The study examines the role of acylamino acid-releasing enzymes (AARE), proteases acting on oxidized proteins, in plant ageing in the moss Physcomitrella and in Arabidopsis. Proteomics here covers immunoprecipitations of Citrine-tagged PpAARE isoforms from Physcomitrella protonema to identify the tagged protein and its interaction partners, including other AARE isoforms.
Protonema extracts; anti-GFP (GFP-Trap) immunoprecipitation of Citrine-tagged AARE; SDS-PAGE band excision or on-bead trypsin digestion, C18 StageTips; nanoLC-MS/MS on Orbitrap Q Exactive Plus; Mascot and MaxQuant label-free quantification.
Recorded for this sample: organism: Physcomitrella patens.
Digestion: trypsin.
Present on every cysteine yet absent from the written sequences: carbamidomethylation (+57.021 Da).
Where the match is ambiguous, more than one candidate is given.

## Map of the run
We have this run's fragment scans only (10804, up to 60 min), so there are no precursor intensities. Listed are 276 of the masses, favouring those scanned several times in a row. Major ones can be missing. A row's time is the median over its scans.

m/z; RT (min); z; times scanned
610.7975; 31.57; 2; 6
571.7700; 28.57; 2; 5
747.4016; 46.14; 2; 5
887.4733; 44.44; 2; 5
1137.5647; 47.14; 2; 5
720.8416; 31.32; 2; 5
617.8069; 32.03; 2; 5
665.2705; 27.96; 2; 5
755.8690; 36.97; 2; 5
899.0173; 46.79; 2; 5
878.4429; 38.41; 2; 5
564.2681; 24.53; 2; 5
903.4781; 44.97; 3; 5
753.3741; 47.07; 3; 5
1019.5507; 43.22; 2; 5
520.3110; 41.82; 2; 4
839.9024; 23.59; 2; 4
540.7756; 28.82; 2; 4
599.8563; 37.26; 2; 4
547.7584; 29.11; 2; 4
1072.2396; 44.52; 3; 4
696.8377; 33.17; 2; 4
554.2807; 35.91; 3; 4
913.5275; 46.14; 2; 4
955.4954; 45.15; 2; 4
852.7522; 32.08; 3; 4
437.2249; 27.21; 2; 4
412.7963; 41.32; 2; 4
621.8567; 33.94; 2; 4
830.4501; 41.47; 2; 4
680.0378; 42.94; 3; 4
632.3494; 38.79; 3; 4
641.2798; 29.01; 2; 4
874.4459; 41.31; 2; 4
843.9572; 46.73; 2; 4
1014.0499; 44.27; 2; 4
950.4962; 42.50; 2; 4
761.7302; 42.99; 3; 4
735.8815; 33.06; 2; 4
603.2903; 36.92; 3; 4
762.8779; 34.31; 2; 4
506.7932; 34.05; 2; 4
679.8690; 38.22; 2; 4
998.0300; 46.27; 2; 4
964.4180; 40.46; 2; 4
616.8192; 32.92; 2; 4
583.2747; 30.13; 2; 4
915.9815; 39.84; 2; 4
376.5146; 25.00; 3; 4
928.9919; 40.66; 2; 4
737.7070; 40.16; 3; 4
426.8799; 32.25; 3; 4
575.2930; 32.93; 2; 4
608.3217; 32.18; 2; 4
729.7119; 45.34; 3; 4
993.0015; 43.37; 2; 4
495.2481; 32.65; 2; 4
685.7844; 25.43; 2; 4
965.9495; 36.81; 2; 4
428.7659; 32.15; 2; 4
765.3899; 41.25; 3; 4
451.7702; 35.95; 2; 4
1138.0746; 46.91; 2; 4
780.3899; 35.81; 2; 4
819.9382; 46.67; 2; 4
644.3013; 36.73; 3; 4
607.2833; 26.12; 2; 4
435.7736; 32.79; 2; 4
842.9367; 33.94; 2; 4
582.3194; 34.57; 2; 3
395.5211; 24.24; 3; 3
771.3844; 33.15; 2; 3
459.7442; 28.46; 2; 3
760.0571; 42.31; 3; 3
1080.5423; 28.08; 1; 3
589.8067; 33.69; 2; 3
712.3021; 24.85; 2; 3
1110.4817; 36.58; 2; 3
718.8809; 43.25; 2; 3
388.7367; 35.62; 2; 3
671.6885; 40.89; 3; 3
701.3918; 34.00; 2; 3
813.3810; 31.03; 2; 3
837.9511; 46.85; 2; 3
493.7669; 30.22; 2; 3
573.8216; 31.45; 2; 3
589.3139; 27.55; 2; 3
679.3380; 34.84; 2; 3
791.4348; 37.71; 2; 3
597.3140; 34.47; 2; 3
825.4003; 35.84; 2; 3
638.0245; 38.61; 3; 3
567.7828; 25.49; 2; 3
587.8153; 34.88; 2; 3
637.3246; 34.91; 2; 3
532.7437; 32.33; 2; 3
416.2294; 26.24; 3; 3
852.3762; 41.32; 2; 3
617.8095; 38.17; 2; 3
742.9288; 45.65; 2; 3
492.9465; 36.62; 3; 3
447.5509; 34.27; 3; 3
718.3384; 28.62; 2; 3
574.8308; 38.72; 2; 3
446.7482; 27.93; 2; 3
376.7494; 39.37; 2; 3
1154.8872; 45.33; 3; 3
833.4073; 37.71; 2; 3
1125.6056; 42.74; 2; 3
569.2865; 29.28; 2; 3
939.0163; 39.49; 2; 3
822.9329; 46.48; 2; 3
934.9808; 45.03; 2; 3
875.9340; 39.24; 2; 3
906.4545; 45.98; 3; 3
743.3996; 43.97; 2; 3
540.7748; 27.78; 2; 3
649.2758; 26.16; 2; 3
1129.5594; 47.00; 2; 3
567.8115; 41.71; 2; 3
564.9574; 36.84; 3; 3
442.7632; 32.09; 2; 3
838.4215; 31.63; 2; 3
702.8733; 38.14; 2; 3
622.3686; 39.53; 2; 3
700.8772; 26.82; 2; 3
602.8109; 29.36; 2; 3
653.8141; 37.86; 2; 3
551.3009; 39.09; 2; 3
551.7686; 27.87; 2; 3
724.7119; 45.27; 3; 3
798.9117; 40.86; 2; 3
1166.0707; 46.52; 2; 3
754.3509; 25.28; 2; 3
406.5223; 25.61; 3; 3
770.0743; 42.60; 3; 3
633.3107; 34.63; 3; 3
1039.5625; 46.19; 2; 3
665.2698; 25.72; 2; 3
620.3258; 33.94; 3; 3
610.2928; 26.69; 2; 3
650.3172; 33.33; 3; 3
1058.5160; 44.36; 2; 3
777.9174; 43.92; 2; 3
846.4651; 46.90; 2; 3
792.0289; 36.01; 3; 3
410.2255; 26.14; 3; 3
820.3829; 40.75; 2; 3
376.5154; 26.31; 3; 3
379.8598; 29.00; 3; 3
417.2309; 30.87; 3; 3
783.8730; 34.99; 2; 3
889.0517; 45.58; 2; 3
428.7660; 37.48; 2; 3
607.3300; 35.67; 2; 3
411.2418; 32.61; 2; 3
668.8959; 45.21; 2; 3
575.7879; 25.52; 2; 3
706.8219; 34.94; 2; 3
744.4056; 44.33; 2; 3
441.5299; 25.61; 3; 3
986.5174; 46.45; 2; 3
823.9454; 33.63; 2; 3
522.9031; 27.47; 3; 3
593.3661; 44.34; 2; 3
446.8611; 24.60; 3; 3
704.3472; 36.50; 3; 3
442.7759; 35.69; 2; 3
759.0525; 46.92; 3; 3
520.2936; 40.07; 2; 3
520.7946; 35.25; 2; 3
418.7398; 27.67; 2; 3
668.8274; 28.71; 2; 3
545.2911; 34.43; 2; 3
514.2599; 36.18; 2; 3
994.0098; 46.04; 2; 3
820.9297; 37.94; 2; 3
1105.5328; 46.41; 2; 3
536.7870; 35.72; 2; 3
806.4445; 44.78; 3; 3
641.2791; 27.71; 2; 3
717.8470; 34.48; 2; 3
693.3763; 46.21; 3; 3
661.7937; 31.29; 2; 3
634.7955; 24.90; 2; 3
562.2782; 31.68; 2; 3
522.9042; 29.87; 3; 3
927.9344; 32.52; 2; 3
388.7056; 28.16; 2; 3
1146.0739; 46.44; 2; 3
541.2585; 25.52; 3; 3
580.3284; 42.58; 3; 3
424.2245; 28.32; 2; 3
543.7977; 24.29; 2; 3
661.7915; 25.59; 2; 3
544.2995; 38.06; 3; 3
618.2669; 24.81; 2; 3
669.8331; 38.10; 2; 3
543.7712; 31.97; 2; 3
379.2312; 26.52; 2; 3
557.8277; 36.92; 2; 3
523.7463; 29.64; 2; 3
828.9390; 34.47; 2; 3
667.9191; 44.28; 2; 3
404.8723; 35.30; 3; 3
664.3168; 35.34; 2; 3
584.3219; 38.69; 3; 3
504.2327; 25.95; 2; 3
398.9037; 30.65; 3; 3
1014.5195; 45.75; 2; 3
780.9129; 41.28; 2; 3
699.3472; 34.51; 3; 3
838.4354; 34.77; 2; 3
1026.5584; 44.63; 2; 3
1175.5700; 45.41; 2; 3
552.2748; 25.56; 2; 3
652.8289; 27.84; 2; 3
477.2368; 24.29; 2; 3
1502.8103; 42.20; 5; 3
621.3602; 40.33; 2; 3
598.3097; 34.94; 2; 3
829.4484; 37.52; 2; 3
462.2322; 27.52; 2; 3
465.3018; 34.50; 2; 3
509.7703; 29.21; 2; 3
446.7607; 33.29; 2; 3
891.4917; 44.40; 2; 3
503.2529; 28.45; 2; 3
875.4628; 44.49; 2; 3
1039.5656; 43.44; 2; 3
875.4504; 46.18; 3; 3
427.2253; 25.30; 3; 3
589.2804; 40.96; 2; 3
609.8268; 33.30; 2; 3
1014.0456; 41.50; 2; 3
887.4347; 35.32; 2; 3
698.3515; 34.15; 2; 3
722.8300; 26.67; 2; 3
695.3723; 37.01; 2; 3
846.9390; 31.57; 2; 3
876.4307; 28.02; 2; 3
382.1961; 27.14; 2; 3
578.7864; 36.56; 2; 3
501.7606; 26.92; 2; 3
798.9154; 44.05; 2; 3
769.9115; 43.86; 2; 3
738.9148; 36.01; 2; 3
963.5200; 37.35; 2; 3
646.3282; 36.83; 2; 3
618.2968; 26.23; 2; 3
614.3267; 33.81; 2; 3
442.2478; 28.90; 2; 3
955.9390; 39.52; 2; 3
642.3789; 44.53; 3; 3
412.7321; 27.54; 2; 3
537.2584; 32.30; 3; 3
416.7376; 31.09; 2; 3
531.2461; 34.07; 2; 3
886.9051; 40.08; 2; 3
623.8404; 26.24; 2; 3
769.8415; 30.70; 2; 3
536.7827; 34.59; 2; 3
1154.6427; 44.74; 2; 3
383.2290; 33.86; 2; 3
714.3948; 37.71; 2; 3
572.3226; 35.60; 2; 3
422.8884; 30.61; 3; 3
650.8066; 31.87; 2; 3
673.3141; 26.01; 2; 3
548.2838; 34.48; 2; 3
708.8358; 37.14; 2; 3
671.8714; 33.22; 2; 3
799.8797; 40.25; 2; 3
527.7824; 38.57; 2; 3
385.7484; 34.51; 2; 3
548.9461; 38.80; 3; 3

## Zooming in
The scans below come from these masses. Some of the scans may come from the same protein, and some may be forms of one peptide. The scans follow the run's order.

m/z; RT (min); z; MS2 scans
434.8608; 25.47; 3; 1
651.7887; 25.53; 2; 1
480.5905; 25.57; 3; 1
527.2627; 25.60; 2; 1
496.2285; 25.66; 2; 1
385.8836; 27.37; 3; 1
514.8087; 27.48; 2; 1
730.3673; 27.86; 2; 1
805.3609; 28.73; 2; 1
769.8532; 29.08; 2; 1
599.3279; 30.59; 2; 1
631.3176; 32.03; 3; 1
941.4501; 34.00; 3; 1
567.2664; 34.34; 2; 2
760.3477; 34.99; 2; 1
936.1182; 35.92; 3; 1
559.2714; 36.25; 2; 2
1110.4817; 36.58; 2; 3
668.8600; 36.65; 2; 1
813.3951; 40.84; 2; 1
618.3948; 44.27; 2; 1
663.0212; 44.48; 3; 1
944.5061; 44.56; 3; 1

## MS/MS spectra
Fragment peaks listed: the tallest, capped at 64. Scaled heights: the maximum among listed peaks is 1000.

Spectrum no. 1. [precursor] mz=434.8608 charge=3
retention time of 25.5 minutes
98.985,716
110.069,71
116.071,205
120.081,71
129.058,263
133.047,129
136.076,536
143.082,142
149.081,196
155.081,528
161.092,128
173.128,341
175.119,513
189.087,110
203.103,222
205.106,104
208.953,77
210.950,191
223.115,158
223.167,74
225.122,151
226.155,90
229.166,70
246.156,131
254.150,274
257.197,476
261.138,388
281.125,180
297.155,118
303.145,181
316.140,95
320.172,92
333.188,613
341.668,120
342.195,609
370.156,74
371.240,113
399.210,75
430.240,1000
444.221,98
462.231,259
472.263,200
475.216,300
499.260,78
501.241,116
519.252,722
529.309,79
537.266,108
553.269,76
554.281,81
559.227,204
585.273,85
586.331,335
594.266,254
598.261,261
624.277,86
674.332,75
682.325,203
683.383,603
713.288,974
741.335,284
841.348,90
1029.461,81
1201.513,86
Annotation: 136.076 -> Imm-Y, 175.119 -> y_1, 246.156 -> y_2, 303.145 -> b_2-NH3, 320.172 -> b_2, 333.188 -> y_3, 444.221 -> y_4-H2O, 462.231 -> y_4, 501.241 -> y_5-H2O, 519.252 -> y_5, 598.261 -> b_4, 713.288 -> b_5, 841.348 -> b_7
Candidate: YRYDDAGESAR, firm
Protein: Uncharacterized protein (LOC112286328, A0A2K1K1N9, Physcomitrium patens)

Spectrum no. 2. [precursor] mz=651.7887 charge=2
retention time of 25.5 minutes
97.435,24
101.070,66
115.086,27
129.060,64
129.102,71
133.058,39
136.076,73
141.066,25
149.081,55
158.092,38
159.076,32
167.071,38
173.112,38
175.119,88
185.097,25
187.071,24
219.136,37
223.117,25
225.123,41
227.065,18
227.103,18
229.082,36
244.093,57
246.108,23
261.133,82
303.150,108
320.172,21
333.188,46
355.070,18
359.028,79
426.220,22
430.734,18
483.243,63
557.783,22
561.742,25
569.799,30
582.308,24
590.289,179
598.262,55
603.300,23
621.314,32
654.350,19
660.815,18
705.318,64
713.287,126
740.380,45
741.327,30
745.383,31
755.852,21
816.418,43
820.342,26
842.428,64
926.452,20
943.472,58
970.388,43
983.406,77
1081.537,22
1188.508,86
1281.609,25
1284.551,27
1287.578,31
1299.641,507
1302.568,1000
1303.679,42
The same neutral mass as scan 1, in a different charge state and at about the same time. Recurring here: scan 1's b_2, b_4, b_5, y_1 and y_3.
Annotation: 136.076 -> Imm-Y, 158.092 -> y_1-NH3, 175.119 -> y_1, 244.093 -> int(DAG), 320.172 -> b_2, 333.188 -> y_3, 561.742 -> y_10-NH3++, 590.289 -> y_6, 598.262 -> b_4, 705.318 -> y_7, 713.287 -> b_5, 820.342 -> y_8, 970.388 -> b_8, 983.406 -> y_9, 1302.568 -> prec
Candidate: YRYDDAGESAR, firm
Protein: Uncharacterized protein (LOC112286328, A0A2K1K1N9, Physcomitrium patens)

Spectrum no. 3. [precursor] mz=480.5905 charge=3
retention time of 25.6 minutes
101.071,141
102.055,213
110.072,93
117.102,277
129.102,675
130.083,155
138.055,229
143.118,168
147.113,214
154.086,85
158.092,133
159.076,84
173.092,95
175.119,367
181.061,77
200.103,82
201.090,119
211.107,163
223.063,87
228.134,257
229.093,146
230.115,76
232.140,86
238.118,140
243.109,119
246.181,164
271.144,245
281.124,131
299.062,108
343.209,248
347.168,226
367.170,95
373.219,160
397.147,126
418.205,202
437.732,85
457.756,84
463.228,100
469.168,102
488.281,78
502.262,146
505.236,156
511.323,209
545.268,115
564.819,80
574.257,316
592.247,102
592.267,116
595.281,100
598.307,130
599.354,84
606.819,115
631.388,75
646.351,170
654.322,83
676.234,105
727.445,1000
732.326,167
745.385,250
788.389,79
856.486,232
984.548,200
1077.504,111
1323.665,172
Annotation: 101.071 -> Imm-Q, 102.055 -> Imm-E, 129.102 -> y_1-H2O, 147.113 -> y_1, 211.107 -> b_2-NH3, 228.134 -> b_2, 243.109 -> int(NGA), 246.181 -> y_2, 598.307 -> y_11-NH3++, 606.819 -> y_11++, 727.445 -> y_6, 856.486 -> y_7, 984.548 -> y_9, 1323.665 -> y_12-NH3
Candidate: VQNNGAEPVREVK, good
Protein: Dolichyl-diphosphooligosaccharide--protein glycosyltransferase subunit 1 (LOC112273312, A0A2K1IVF1, Physcomitrium patens)

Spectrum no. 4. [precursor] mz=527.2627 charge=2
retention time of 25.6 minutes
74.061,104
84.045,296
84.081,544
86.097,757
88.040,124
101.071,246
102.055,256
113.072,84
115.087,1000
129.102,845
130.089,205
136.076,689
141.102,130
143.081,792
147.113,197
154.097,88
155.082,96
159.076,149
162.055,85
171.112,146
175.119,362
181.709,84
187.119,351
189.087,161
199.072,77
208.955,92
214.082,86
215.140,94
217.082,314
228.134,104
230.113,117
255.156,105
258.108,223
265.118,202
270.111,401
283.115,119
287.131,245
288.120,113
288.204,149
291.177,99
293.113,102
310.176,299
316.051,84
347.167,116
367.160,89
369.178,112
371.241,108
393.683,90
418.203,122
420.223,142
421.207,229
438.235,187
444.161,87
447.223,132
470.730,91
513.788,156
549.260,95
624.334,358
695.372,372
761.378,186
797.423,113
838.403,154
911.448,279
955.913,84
Annotation: 74.061 -> Imm-T, 84.045 -> Imm-Q-NH3, 84.081 -> Imm-K-NH3, 88.040 -> Imm-D, 101.071 -> Imm-Q, 115.087 -> a_2, 129.102 -> y_1-H2O, 136.076 -> Imm-Y, 143.081 -> b_2, 147.113 -> y_1, 230.113 -> a_3, 258.108 -> b_3, 288.120 -> int(ADT), 310.176 -> y_2, 420.223 -> y_3-H2O, 421.207 -> y_3-NH3, 438.235 -> y_3, 447.223 -> y_8-H2O++, 624.334 -> y_5, 695.372 -> y_6, 911.448 -> y_8
Candidate: AADTASVQYK, firm
Protein: Reticulon-like protein (LOC112279908, A9TWT4, Physcomitrium patens)

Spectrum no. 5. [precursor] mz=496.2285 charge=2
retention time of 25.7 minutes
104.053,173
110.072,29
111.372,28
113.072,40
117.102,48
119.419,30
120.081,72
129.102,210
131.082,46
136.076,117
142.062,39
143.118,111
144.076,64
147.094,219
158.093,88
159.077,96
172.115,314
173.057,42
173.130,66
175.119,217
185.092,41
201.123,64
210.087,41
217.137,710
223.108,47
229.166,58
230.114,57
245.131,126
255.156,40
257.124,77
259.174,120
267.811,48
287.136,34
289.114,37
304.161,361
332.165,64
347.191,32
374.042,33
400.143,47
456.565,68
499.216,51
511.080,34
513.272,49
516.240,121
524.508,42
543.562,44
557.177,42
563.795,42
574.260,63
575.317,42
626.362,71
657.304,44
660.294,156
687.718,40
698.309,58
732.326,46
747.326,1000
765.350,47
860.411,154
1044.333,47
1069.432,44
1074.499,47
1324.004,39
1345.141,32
Annotation: 104.053 -> Imm-M, 158.093 -> y_1-NH3, 175.119 -> y_1, 185.092 -> int(SP), 201.123 -> int(LS), 217.137 -> a_2, 245.131 -> b_2, 287.136 -> y_2-NH3, 304.161 -> y_2, 332.165 -> b_3, 499.216 -> y_4-NH3, 516.240 -> y_4, 660.294 -> y_6, 747.326 -> y_7, 860.411 -> y_8
Candidate: MLSGSPDER, firm
Protein: Zeta-carotene desaturase (LOC112294714, A0A2K1J337, Physcomitrium patens)

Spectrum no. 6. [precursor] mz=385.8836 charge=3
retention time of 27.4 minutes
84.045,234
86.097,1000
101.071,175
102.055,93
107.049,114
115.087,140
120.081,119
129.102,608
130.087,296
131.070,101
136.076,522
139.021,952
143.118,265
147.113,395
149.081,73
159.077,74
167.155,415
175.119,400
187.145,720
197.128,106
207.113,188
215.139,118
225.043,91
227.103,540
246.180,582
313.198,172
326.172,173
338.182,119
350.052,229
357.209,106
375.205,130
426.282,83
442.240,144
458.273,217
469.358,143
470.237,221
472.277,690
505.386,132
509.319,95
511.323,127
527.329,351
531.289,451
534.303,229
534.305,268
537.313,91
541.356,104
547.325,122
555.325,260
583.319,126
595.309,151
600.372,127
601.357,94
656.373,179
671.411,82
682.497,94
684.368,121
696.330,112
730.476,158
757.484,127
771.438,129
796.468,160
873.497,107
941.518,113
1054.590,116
Annotation: 84.045 -> Imm-E-H2O, 86.097 -> Imm-L/I, 102.055 -> Imm-E, 129.102 -> y_1-H2O, 130.087 -> y_1-NH3, 147.113 -> y_1, 187.145 -> a_2, 197.128 -> b_2-H2O, 215.139 -> b_2, 246.180 -> y_2, 326.172 -> int(PEV), 458.273 -> b_4, 470.237 -> int(RSPE), 472.277 -> y_4, 527.329 -> a_5, 537.313 -> b_5-H2O, 555.325 -> b_5, 656.373 -> a_6, 684.368 -> b_6, 1054.590 -> y_9
Candidate: TIRSPEPEVK, firm
Protein: Photosystem I P700 chlorophyll a apoprotein A1 (psaA, Q8MFA3, Physcomitrium patens)

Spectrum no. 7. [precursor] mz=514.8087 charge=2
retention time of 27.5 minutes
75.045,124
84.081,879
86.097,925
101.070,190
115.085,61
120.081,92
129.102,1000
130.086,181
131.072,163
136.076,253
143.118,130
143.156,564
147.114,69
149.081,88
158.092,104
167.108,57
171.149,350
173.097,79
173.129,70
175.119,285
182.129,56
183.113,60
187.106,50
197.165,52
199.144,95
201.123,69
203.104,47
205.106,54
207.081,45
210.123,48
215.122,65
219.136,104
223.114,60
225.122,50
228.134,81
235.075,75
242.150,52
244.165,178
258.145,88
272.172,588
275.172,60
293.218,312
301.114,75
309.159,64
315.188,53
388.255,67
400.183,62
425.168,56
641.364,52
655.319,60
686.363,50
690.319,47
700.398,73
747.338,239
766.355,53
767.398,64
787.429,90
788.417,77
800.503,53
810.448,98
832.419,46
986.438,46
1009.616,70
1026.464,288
Annotation: 84.081 -> Imm-K-NH3, 86.097 -> Imm-L/I, 101.070 -> Imm-Q, 129.102 -> y_1-H2O, 130.086 -> y_1-NH3, 147.114 -> y_1, 244.165 -> y_4++, 258.145 -> y_2-NH3, 275.172 -> y_2, 388.255 -> y_3, 641.364 -> b_6, 787.429 -> y_7
Candidate: KIDNAVLQK, firm
Protein: Reticulon-like protein (LOC112279908, A9TWT4, Physcomitrium patens)

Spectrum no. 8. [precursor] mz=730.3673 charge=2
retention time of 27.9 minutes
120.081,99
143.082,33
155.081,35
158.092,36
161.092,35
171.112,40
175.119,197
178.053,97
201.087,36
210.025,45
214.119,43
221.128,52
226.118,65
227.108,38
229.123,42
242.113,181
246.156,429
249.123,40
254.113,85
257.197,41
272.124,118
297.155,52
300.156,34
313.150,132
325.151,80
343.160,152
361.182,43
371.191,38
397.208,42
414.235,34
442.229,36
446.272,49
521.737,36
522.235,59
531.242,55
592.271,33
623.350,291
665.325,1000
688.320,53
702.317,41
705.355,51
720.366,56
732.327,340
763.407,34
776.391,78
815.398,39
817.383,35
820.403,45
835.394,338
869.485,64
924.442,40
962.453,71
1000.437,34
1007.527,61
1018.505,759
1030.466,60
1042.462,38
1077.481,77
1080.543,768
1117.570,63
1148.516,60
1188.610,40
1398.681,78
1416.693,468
Annotation: 201.087 -> b_2, 254.113 -> b_3-H2O, 272.124 -> b_3, 325.151 -> b_4-H2O, 343.160 -> b_4, 414.235 -> a_5, 442.229 -> b_5, 820.403 -> y_8, 1018.505 -> y_10, 1117.570 -> y_11, 1188.610 -> y_12
Candidate: EAAAVPTTTATDSPK, good
Protein: Uncharacterized protein (LOC112287789, A0A2K1K050, Physcomitrium patens)

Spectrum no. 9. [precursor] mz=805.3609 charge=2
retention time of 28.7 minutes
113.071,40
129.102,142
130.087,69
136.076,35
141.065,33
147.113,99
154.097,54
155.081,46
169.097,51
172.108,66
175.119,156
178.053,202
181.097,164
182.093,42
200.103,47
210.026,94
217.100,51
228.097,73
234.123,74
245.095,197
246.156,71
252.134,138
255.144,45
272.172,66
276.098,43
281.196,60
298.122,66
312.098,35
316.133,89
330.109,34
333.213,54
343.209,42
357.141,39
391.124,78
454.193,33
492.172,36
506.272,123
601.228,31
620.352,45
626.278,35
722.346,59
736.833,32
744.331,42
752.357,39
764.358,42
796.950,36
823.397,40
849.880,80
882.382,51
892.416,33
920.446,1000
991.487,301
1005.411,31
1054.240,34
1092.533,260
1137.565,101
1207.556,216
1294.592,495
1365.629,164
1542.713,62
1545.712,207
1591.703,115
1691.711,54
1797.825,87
Annotation: 136.076 -> Imm-Y, 169.097 -> int(PA), 175.119 -> y_1, 181.097 -> b_2-CH4SO, 217.100 -> a_2, 245.095 -> b_2, 252.134 -> b_3-CH4SO, 255.144 -> y_2-NH3, 272.172 -> y_2, 298.122 -> b_3-H2O, 316.133 -> b_3, 343.209 -> y_3, 454.193 -> b_5-CH4SO, 506.272 -> y_4, 601.228 -> b_6-H2O, 626.278 -> b_7-CH4SO, 722.346 -> y_6, 823.397 -> y_7, 920.446 -> y_8, 991.487 -> y_9, 1092.533 -> y_10, 1207.556 -> y_11, 1294.592 -> y_12, 1365.629 -> y_13
Candidate: M[Oxidation]PASDTAPTSEYAPR, firm
Protein: Reticulon-like protein (LOC112279908, A9TWT4, Physcomitrium patens)

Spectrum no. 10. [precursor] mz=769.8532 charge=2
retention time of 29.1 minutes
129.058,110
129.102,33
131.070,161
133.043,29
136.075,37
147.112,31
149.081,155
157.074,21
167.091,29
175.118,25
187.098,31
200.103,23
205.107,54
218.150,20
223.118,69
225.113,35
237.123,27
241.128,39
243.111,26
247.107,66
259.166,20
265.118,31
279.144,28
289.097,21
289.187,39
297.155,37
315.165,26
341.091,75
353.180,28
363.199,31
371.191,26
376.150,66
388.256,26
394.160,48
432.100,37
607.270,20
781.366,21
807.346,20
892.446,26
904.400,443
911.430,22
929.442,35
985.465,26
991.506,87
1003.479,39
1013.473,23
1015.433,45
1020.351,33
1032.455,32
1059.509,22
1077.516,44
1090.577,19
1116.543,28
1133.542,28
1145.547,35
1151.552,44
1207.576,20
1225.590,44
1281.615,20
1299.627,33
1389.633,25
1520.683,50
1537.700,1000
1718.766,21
Annotation: 136.075 -> Imm-Y, 175.118 -> y_1, 237.123 -> a_2, 247.107 -> b_2-H2O, 265.118 -> b_2, 297.155 -> int(QPA), 353.180 -> int(ELQ-H2O), 363.199 -> y_3, 371.191 -> int(ELQ), 376.150 -> b_3-H2O, 394.160 -> b_3, 607.270 -> y_5, 807.346 -> y_7, 904.400 -> y_8, 1015.433 -> y_9-NH3, 1032.455 -> y_9, 1145.547 -> y_10
Candidate: YTELQPAEEDTSR, firm
Protein: Uncharacterized protein (LOC112286328, A0A2K1K1N9, Physcomitrium patens)
Another precursor seems to contribute: AGAMSGLSNQSADSHSSNTATVRG (3+), giving 200.103 -> b_3, 892.446 -> y_9, 1116.543 -> y_11, 1389.633 -> y_14, 1718.766 -> y_17

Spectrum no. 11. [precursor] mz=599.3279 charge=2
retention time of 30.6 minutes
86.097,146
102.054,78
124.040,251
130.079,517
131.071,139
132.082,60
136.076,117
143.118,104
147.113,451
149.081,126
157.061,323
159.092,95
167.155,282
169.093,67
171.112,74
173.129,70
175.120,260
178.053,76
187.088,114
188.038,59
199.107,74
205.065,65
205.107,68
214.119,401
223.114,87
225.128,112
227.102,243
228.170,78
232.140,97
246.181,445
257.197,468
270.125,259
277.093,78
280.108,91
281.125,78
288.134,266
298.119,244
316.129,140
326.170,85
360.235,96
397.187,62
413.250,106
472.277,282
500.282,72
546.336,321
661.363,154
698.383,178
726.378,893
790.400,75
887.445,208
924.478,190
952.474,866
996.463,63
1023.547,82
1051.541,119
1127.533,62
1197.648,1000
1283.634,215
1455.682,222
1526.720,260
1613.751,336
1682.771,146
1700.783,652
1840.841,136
Against scan 6, this peptide measures about 42.01 Da heavier. Recurring here: that scan's y_1, y_2 and y_4. Moved by the same mass: scan 6's b_4 to 500.282, b_6 to 726.378.
Annotation: 86.097 -> Imm-L/I, 102.054 -> Imm-E, 147.113 -> y_1, 228.170 -> y_2-H2O, 246.181 -> y_2, 326.170 -> int(PEV), 413.250 -> b_3, 472.277 -> y_4, 500.282 -> b_4, 698.383 -> a_6, 726.378 -> b_6, 924.478 -> y_8-NH3, 952.474 -> b_8, 1023.547 -> a_9, 1051.541 -> b_9, 1197.648 -> prec
Candidate: [Acetyl]-TIRSPEPEVK, firm
Protein: Photosystem I P700 chlorophyll a apoprotein A1 (psaA, Q8MFA3, Physcomitrium patens)

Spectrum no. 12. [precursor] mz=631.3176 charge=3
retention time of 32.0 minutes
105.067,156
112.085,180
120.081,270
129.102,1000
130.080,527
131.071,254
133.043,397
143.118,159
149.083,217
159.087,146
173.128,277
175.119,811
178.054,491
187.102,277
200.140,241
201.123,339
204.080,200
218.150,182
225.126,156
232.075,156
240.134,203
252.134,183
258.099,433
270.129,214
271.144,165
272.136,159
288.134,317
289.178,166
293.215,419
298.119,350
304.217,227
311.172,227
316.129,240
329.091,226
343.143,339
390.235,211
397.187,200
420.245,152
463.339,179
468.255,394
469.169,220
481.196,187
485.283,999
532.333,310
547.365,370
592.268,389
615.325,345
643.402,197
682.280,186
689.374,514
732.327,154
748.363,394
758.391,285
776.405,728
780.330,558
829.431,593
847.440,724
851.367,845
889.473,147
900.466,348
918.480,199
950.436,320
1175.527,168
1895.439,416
Annotation: nothing assigned
Candidate: unknown

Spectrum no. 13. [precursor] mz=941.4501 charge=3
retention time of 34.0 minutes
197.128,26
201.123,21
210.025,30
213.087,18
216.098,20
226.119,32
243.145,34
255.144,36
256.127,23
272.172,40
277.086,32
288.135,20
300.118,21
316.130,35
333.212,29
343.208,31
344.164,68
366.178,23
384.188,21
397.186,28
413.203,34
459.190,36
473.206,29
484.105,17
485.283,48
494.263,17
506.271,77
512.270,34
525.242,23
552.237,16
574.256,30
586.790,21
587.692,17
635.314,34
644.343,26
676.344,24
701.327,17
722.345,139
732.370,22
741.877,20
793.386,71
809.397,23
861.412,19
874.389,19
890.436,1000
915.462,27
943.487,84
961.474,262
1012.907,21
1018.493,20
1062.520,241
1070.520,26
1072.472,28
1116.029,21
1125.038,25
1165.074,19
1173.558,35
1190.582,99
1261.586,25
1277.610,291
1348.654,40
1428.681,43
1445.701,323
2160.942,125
Annotation: 197.128 -> int(PV), 201.123 -> b_2, 213.087 -> int(DP), 216.098 -> int(SQ), 243.145 -> int(NK), 255.144 -> y_2-NH3, 256.127 -> int(PAS), 272.172 -> y_2, 277.086 -> int(M[Oxidation]E), 300.118 -> int(SDP), 316.130 -> int(M[Oxidation]PA), 343.208 -> y_3, 344.164 -> int(PVM[Oxidation]), 384.188 -> int(PASQ), 413.203 -> b_4, 459.190 -> int(DPVM[Oxidation]), 473.206 -> int(PVM[Oxidation]E), 494.263 -> b_5-H2O, 506.271 -> y_4, 512.270 -> b_5, 574.256 -> int(PVM[Oxidation]ET), 586.790 -> y_11-H2O++, 635.314 -> y_5, 722.345 -> y_6, 793.386 -> y_7, 890.436 -> y_8, 961.474 -> y_9, 1062.520 -> y_10, 1173.558 -> y_11-NH3, 1190.582 -> y_11, 1277.610 -> y_12, 1348.654 -> y_13, 1428.681 -> y_14-NH3, 1445.701 -> y_14
Candidate: ISDPVM[Oxidation]ETVNKM[Oxidation]PASQTAPASEYAPR, firm
Protein: a variant or close relative of Reticulon-like protein (LOC112279908, A9TWT4, Physcomitrium patens)

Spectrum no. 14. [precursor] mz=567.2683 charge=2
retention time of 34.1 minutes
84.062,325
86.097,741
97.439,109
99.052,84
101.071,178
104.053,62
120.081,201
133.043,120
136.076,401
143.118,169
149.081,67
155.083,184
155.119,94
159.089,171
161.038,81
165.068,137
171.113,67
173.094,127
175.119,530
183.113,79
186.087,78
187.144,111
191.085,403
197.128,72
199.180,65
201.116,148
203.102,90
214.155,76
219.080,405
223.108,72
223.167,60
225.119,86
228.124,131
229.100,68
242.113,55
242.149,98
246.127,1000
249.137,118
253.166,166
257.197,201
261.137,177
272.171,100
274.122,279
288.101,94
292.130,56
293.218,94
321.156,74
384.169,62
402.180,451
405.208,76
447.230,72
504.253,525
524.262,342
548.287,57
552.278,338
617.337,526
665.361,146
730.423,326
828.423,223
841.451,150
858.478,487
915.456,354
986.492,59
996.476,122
Annotation: 86.097 -> Imm-L/I, 104.053 -> Imm-M, 120.081 -> Imm-F, 136.076 -> Imm-Y, 155.083 -> b_2-CH4SO, 175.119 -> y_1, 191.085 -> a_2, 219.080 -> b_2, 242.113 -> b_3-CH4SO, 288.101 -> b_3-H2O, 405.208 -> y_3, 552.278 -> y_4, 665.361 -> y_5, 828.423 -> y_6, 915.456 -> y_7, 986.492 -> y_8
Candidate: M[Oxidation]ASYIFTER, firm
Protein: Small ribosomal subunit protein uS2c (rps2, Q6YXJ9, Physcomitrium patens)

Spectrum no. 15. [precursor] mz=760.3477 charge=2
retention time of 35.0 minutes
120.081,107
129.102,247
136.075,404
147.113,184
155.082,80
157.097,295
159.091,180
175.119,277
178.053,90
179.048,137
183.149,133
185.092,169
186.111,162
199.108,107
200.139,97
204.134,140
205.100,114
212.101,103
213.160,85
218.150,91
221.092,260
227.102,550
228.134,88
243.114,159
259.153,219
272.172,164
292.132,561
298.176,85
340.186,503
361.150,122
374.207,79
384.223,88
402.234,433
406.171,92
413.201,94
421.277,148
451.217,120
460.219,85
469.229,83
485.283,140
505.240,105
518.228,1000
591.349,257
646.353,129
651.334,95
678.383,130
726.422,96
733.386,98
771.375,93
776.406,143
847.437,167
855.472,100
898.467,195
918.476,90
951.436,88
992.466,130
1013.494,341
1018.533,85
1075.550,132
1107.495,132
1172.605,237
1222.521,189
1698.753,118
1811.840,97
Annotation: 120.081 -> Imm-F, 129.102 -> y_1-H2O, 147.113 -> y_1, 157.097 -> a_2, 185.092 -> b_2, 204.134 -> y_2, 298.176 -> b_3, 384.223 -> y_4-H2O, 402.234 -> y_4, 413.201 -> b_4, 646.353 -> y_6, 733.386 -> y_7, 992.466 -> y_10, 1107.495 -> y_11, 1222.521 -> y_12
Candidate: SPLDDGSDSPFPTGK, firm
Protein: Uncharacterized protein (LOC112287789, A0A2K1K050, Physcomitrium patens)
Another precursor seems to contribute: YGANVDGYSPIYAK (2+), giving 218.150 -> y_2, 221.092 -> b_2, 406.171 -> b_4, 505.240 -> b_5, 591.349 -> y_5, 678.383 -> y_6, 898.467 -> y_8, 1013.494 -> y_9

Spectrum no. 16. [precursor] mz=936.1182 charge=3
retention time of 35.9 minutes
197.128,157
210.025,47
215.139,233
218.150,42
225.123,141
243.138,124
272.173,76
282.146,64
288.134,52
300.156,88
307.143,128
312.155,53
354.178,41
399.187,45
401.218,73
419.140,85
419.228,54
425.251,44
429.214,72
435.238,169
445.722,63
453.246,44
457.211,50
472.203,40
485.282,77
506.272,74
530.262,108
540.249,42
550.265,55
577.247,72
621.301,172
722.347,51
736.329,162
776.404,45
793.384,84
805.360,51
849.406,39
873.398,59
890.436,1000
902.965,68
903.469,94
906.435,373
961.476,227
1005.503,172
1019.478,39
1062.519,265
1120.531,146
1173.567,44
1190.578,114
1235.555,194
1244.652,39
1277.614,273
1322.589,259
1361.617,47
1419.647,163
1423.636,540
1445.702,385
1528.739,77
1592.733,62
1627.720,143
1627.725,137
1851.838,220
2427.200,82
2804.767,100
Compared with scan 13, this peptide measures about 16.00 Da lighter. Recurring here: that scan's y_6, y_7, y_8, y_9, y_10, y_11, y_12 and y_14.
Annotation: 272.173 -> y_2, 312.155 -> int(DPV), 399.187 -> int(SDPV), 445.722 -> y_8++, 457.211 -> int(PVME), 506.272 -> y_4, 722.347 -> y_6, 793.384 -> y_7, 873.398 -> b_8, 890.436 -> y_8, 961.476 -> y_9, 1062.519 -> y_10, 1190.578 -> y_11, 1277.614 -> y_12, 1445.702 -> y_14, 1528.739 -> y_15-CH4SO, 1592.733 -> y_15, 2427.200 -> y_23-CH4SO
Candidate: ISDPVMETVNKM[Oxidation]PASQTAPASEYAPR, fair or ISDPVM[Oxidation]ETVNKMPASQTAPASEYAPR, speculative
Protein: a variant or close relative of Reticulon-like protein (LOC112279908, A9TWT4, Physcomitrium patens)

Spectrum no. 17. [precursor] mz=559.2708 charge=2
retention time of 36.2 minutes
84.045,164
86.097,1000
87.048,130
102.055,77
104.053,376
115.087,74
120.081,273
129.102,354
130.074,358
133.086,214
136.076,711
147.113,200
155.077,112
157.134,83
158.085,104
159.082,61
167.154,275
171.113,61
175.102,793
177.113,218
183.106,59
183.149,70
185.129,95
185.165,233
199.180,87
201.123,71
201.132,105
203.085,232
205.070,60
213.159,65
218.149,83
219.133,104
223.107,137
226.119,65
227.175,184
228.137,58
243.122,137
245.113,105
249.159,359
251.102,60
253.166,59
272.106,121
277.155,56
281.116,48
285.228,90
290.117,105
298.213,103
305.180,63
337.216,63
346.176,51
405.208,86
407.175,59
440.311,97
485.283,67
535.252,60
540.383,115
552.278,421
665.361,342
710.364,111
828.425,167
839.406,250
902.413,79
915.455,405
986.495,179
Compared with scan 14, this peptide measures about 15.99 Da lighter. Recurring here: that scan's y_3, y_4, y_5, y_6, y_7 and y_8. Shifted by that mass: scan 14's b_2 to 203.085.
Annotation: 84.045 -> Imm-E-H2O, 86.097 -> Imm-L/I, 102.055 -> Imm-E, 104.053 -> Imm-M, 120.081 -> Imm-F, 136.076 -> Imm-Y, 203.085 -> b_2, 272.106 -> b_3-H2O, 290.117 -> b_3, 405.208 -> y_3, 535.252 -> y_4-NH3, 552.278 -> y_4, 665.361 -> y_5, 828.425 -> y_6, 915.455 -> y_7, 986.495 -> y_8
Candidate: MASYIFTER, firm
Protein: Small ribosomal subunit protein uS2c (rps2, Q6YXJ9, Physcomitrium patens)

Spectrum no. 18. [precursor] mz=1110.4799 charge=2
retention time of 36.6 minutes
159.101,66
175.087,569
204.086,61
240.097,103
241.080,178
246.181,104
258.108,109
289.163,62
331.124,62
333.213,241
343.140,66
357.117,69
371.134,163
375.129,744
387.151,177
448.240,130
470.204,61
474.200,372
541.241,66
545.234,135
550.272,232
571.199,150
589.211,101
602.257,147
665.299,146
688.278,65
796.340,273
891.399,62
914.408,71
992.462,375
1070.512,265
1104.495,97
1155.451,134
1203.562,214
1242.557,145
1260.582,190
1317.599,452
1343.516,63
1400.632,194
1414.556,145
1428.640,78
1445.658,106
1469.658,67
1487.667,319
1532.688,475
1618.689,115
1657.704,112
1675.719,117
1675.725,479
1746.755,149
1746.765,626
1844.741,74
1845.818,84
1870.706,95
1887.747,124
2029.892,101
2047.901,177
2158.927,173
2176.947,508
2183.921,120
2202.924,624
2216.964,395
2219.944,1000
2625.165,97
Annotation: 241.080 -> b_2-H2O, 289.163 -> y_2, 331.124 -> int(QSD), 387.151 -> b_3, 550.272 -> y_4, 571.199 -> b_5-H2O, 589.211 -> b_5, 665.299 -> y_5, 688.278 -> b_6, 796.340 -> y_6, 992.462 -> y_8, 1203.562 -> y_10, 1242.557 -> y_11-H2O, 1260.582 -> y_11, 1317.599 -> y_12, 1428.640 -> y_13-NH3, 1445.658 -> y_13, 1532.688 -> y_14
Candidate: [Acetyl]-SEQSDVSQGGPNPVMDNFNR, firm
Protein: Reticulon-like protein (LOC112279908, A9TWT4, Physcomitrium patens)

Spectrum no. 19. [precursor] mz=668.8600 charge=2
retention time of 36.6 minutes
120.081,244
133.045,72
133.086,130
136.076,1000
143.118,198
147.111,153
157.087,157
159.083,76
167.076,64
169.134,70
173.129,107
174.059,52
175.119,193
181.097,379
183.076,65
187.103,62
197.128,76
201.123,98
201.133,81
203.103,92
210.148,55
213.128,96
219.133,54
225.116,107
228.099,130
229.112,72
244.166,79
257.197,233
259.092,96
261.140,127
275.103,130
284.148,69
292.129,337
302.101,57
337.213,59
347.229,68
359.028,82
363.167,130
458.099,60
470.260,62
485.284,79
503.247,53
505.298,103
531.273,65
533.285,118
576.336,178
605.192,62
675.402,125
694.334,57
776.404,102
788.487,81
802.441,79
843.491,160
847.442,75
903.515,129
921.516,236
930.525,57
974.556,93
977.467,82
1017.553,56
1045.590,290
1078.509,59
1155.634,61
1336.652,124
Annotation: 136.076 -> Imm-Y, 147.111 -> y_1, 275.103 -> b_2-NH3, 292.129 -> b_2, 347.229 -> y_3, 363.167 -> b_3, 505.298 -> y_5, 576.336 -> y_6, 675.402 -> y_7, 788.487 -> y_8, 903.515 -> y_9, 974.556 -> y_10, 1045.590 -> y_11, 1155.634 -> y_12-H2O
Candidate: YQAADLVASASIK, firm
Protein: Small ribosomal subunit protein uS2c (rps2, Q6YXJ9, Physcomitrium patens)

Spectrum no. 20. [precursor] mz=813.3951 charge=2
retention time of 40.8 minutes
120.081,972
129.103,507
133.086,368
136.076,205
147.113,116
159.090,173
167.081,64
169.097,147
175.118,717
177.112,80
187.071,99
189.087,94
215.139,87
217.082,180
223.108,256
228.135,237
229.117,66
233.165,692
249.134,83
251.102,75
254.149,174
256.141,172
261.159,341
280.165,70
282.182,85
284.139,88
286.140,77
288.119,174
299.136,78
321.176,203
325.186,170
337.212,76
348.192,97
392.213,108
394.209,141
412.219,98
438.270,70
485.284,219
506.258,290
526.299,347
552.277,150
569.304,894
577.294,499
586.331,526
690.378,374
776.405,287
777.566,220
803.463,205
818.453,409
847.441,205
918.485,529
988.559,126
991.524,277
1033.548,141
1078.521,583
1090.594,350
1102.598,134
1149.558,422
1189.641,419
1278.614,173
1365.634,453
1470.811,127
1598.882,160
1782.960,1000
Annotation: 120.081 -> Imm-F, 129.103 -> y_1-H2O, 147.113 -> y_1, 233.165 -> a_2, 261.159 -> b_2, 288.119 -> int(SEA), 321.176 -> y_3, 348.192 -> b_3, 392.213 -> y_4, 506.258 -> y_5, 577.294 -> y_6, 690.378 -> y_7, 803.463 -> y_8, 918.485 -> y_9, 1078.521 -> y_10, 1149.558 -> y_11, 1365.634 -> y_13
Candidate: FLSEACDLLANASSK, firm
Protein: Small ribosomal subunit protein uS2c (rps2, Q6YXJ9, Physcomitrium patens)

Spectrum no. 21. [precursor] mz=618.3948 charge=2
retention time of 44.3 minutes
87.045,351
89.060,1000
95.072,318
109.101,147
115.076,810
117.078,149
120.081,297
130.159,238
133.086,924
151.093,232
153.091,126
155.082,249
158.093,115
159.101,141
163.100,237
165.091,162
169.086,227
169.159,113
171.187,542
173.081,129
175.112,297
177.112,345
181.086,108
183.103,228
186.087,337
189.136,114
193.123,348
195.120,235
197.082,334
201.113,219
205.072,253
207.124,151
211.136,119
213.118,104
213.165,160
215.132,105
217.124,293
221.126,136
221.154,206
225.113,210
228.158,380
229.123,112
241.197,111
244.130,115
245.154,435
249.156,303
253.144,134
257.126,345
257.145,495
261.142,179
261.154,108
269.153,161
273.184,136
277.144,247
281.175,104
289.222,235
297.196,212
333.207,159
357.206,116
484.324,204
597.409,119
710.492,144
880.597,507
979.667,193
Annotation: 158.093 -> a_2, 186.087 -> b_2, 257.126 -> b_3, 484.324 -> y_4, 597.409 -> y_5, 710.492 -> y_6, 880.597 -> y_8, 979.667 -> y_9
Candidate: NAAVGLLLPVIR, good
Protein: Dolichyl-diphosphooligosaccharide--protein glycosyltransferase subunit 1 (LOC112273312, A0A2K1IVF1, Physcomitrium patens)

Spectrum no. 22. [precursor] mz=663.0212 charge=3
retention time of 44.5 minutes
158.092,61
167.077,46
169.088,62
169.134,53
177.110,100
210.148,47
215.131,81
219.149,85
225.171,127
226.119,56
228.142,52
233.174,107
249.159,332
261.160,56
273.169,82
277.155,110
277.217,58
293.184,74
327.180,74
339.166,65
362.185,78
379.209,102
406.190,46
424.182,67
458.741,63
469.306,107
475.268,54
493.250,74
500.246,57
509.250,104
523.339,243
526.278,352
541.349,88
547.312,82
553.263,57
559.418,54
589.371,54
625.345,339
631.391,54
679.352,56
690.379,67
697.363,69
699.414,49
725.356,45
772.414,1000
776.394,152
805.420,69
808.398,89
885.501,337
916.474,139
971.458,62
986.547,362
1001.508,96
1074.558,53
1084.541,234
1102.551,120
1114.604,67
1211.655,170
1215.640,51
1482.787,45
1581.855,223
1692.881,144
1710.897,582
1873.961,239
Annotation: 158.092 -> y_1-NH3, 226.119 -> int(PQ), 249.159 -> a_2, 261.160 -> int(IF), 277.155 -> b_2, 362.185 -> y_3-NH3, 379.209 -> y_3, 500.246 -> int(EVRD), 509.250 -> y_4-NH3, 526.278 -> y_4, 625.345 -> y_5, 772.414 -> y_6, 776.394 -> b_6, 885.501 -> y_7, 986.547 -> y_8, 1001.508 -> b_8, 1074.558 -> a_9, 1084.541 -> b_9-H2O, 1102.551 -> b_9, 1114.604 -> y_9, 1211.655 -> y_10, 1215.640 -> b_10, 1482.787 -> y_12, 1581.855 -> y_13, 1692.881 -> y_14-H2O, 1710.897 -> y_14, 1873.961 -> y_15
Candidate: LYEVRDPQTIFVFGFR, firm
Protein: 40S ribosomal protein S24 (LOC112289851, A0A7I4AHF9, Physcomitrium patens)

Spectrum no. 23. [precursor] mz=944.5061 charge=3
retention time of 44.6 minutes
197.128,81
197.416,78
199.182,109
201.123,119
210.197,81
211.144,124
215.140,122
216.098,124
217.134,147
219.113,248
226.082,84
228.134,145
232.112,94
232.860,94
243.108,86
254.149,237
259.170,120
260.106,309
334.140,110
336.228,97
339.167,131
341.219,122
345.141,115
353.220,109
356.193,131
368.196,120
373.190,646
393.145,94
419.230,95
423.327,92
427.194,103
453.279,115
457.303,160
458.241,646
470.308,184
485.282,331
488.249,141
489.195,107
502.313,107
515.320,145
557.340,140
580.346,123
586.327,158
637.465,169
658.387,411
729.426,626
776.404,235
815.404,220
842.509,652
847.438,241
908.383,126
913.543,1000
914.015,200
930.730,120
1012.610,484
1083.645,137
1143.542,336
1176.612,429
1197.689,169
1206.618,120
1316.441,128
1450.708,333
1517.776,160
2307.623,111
Annotation: 219.113 -> b_2, 356.193 -> int(NQL), 419.230 -> b_4, 453.279 -> y_4-NH3, 470.308 -> y_4, 488.249 -> int(PFDK), 489.195 -> int(EPFD), 557.340 -> y_5, 658.387 -> y_6, 729.426 -> y_7, 842.509 -> y_8, 913.543 -> y_9, 914.015 -> y_18++, 1012.610 -> y_10, 1083.645 -> y_11, 1197.689 -> y_12
Candidate: AFVTTNQLEPFDKAANAVALATSPVVR isolated at M+1, tentative or AFVTTN[Deamidated]QLEPFDKAANAVALATSPVVR, speculative or AFVTTNQ[Deamidated]LEPFDKAANAVALATSPVVR, speculative
Protein: Zeta-carotene desaturase (LOC112294714, A0A2K1J337, Physcomitrium patens)

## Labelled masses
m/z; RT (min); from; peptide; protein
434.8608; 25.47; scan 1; YRYDDAGESAR; Uncharacterized protein (A0A2K1K1N9)
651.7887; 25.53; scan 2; YRYDDAGESAR; Uncharacterized protein (A0A2K1K1N9)
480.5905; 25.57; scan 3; VQNNGAEPVREVK; Dolichyl-diphosphooligosaccharide--protein glycosyltransferase subunit 1 (A0A2K1IVF1)
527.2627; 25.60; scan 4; AADTASVQYK; Reticulon-like protein (A9TWT4)
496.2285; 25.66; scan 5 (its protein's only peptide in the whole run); MLSGSPDER; Zeta-carotene desaturase (A0A2K1J337) (rests on one peptide)
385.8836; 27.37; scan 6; TIRSPEPEVK; psaA
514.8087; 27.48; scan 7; KIDNAVLQK; Reticulon-like protein (A9TWT4)
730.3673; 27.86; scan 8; EAAAVPTTTATDSPK; Uncharacterized protein (A0A2K1K050)
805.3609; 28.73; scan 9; M[Oxidation]PASDTAPTSEYAPR; Reticulon-like protein (A9TWT4)
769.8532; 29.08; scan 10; YTELQPAEEDTSR; Uncharacterized protein (A0A2K1K1N9)
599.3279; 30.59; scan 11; [Acetyl]-TIRSPEPEVK; psaA
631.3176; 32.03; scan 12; no label; -
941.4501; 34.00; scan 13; ISDPVM[Oxidation]ETVNKM[Oxidation]PASQTAPASEYAPR; a variant or close relative of Reticulon-like protein (A9TWT4)
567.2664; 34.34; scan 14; M[Oxidation]ASYIFTER; rps2
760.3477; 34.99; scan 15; SPLDDGSDSPFPTGK; Uncharacterized protein (A0A2K1K050)
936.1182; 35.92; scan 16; ISDPVMETVNKM[Oxidation]PASQTAPASEYAPR (site uncertain); a variant or close relative of Reticulon-like protein (A9TWT4)
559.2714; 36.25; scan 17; MASYIFTER; rps2
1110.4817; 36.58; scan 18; [Acetyl]-SEQSDVSQGGPNPVMDNFNR; Reticulon-like protein (A9TWT4)
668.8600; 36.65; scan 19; YQAADLVASASIK; rps2
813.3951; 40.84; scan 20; FLSEACDLLANASSK; rps2
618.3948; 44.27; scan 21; NAAVGLLLPVIR; Dolichyl-diphosphooligosaccharide--protein glycosyltransferase subunit 1 (A0A2K1IVF1)
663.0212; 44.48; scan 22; LYEVRDPQTIFVFGFR; 40S ribosomal protein S24 (A0A7I4AHF9)
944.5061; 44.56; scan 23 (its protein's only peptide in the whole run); AFVTTNQLEPFDKAANAVALATSPVVR isolated at M+1 (uncertain); Zeta-carotene desaturase (A0A2K1J337) (rests on one peptide)

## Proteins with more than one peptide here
- Scans 1, 2 and 10: 2 peptides of Uncharacterized protein (LOC112286328, A0A2K1K1N9, Physcomitrium patens). These scans cover residues 236-246 and 253-265 of its 269 residues.
- Scans 3 and 21: 2 peptides of Dolichyl-diphosphooligosaccharide--protein glycosyltransferase subunit 1 (LOC112273312, A0A2K1IVF1, Physcomitrium patens). These scans cover residues 49-61 and 88-99 of its 626 residues.
- Scans 4, 7, 9, 13, 16 and 18: 5 peptides of Reticulon-like protein (LOC112279908, A9TWT4, Physcomitrium patens) or of its close relatives.
- Scans 5 and 23: 2 peptides of Zeta-carotene desaturase (LOC112294714, A0A2K1J337, Physcomitrium patens). These scans cover residues 196-222 and 298-306 of its 588 residues.
- Scans 8 and 15: 2 peptides of Uncharacterized protein (LOC112287789, A0A2K1K050, Physcomitrium patens). These scans cover residues 158-172 and 202-216 of its 332 residues.
- Scans 14, 17, 19 and 20: 3 peptides of Small ribosomal subunit protein uS2c (rps2, Q6YXJ9, Physcomitrium patens). These scans cover residues 31-39, 53-67 and 78-90 of its 236 residues.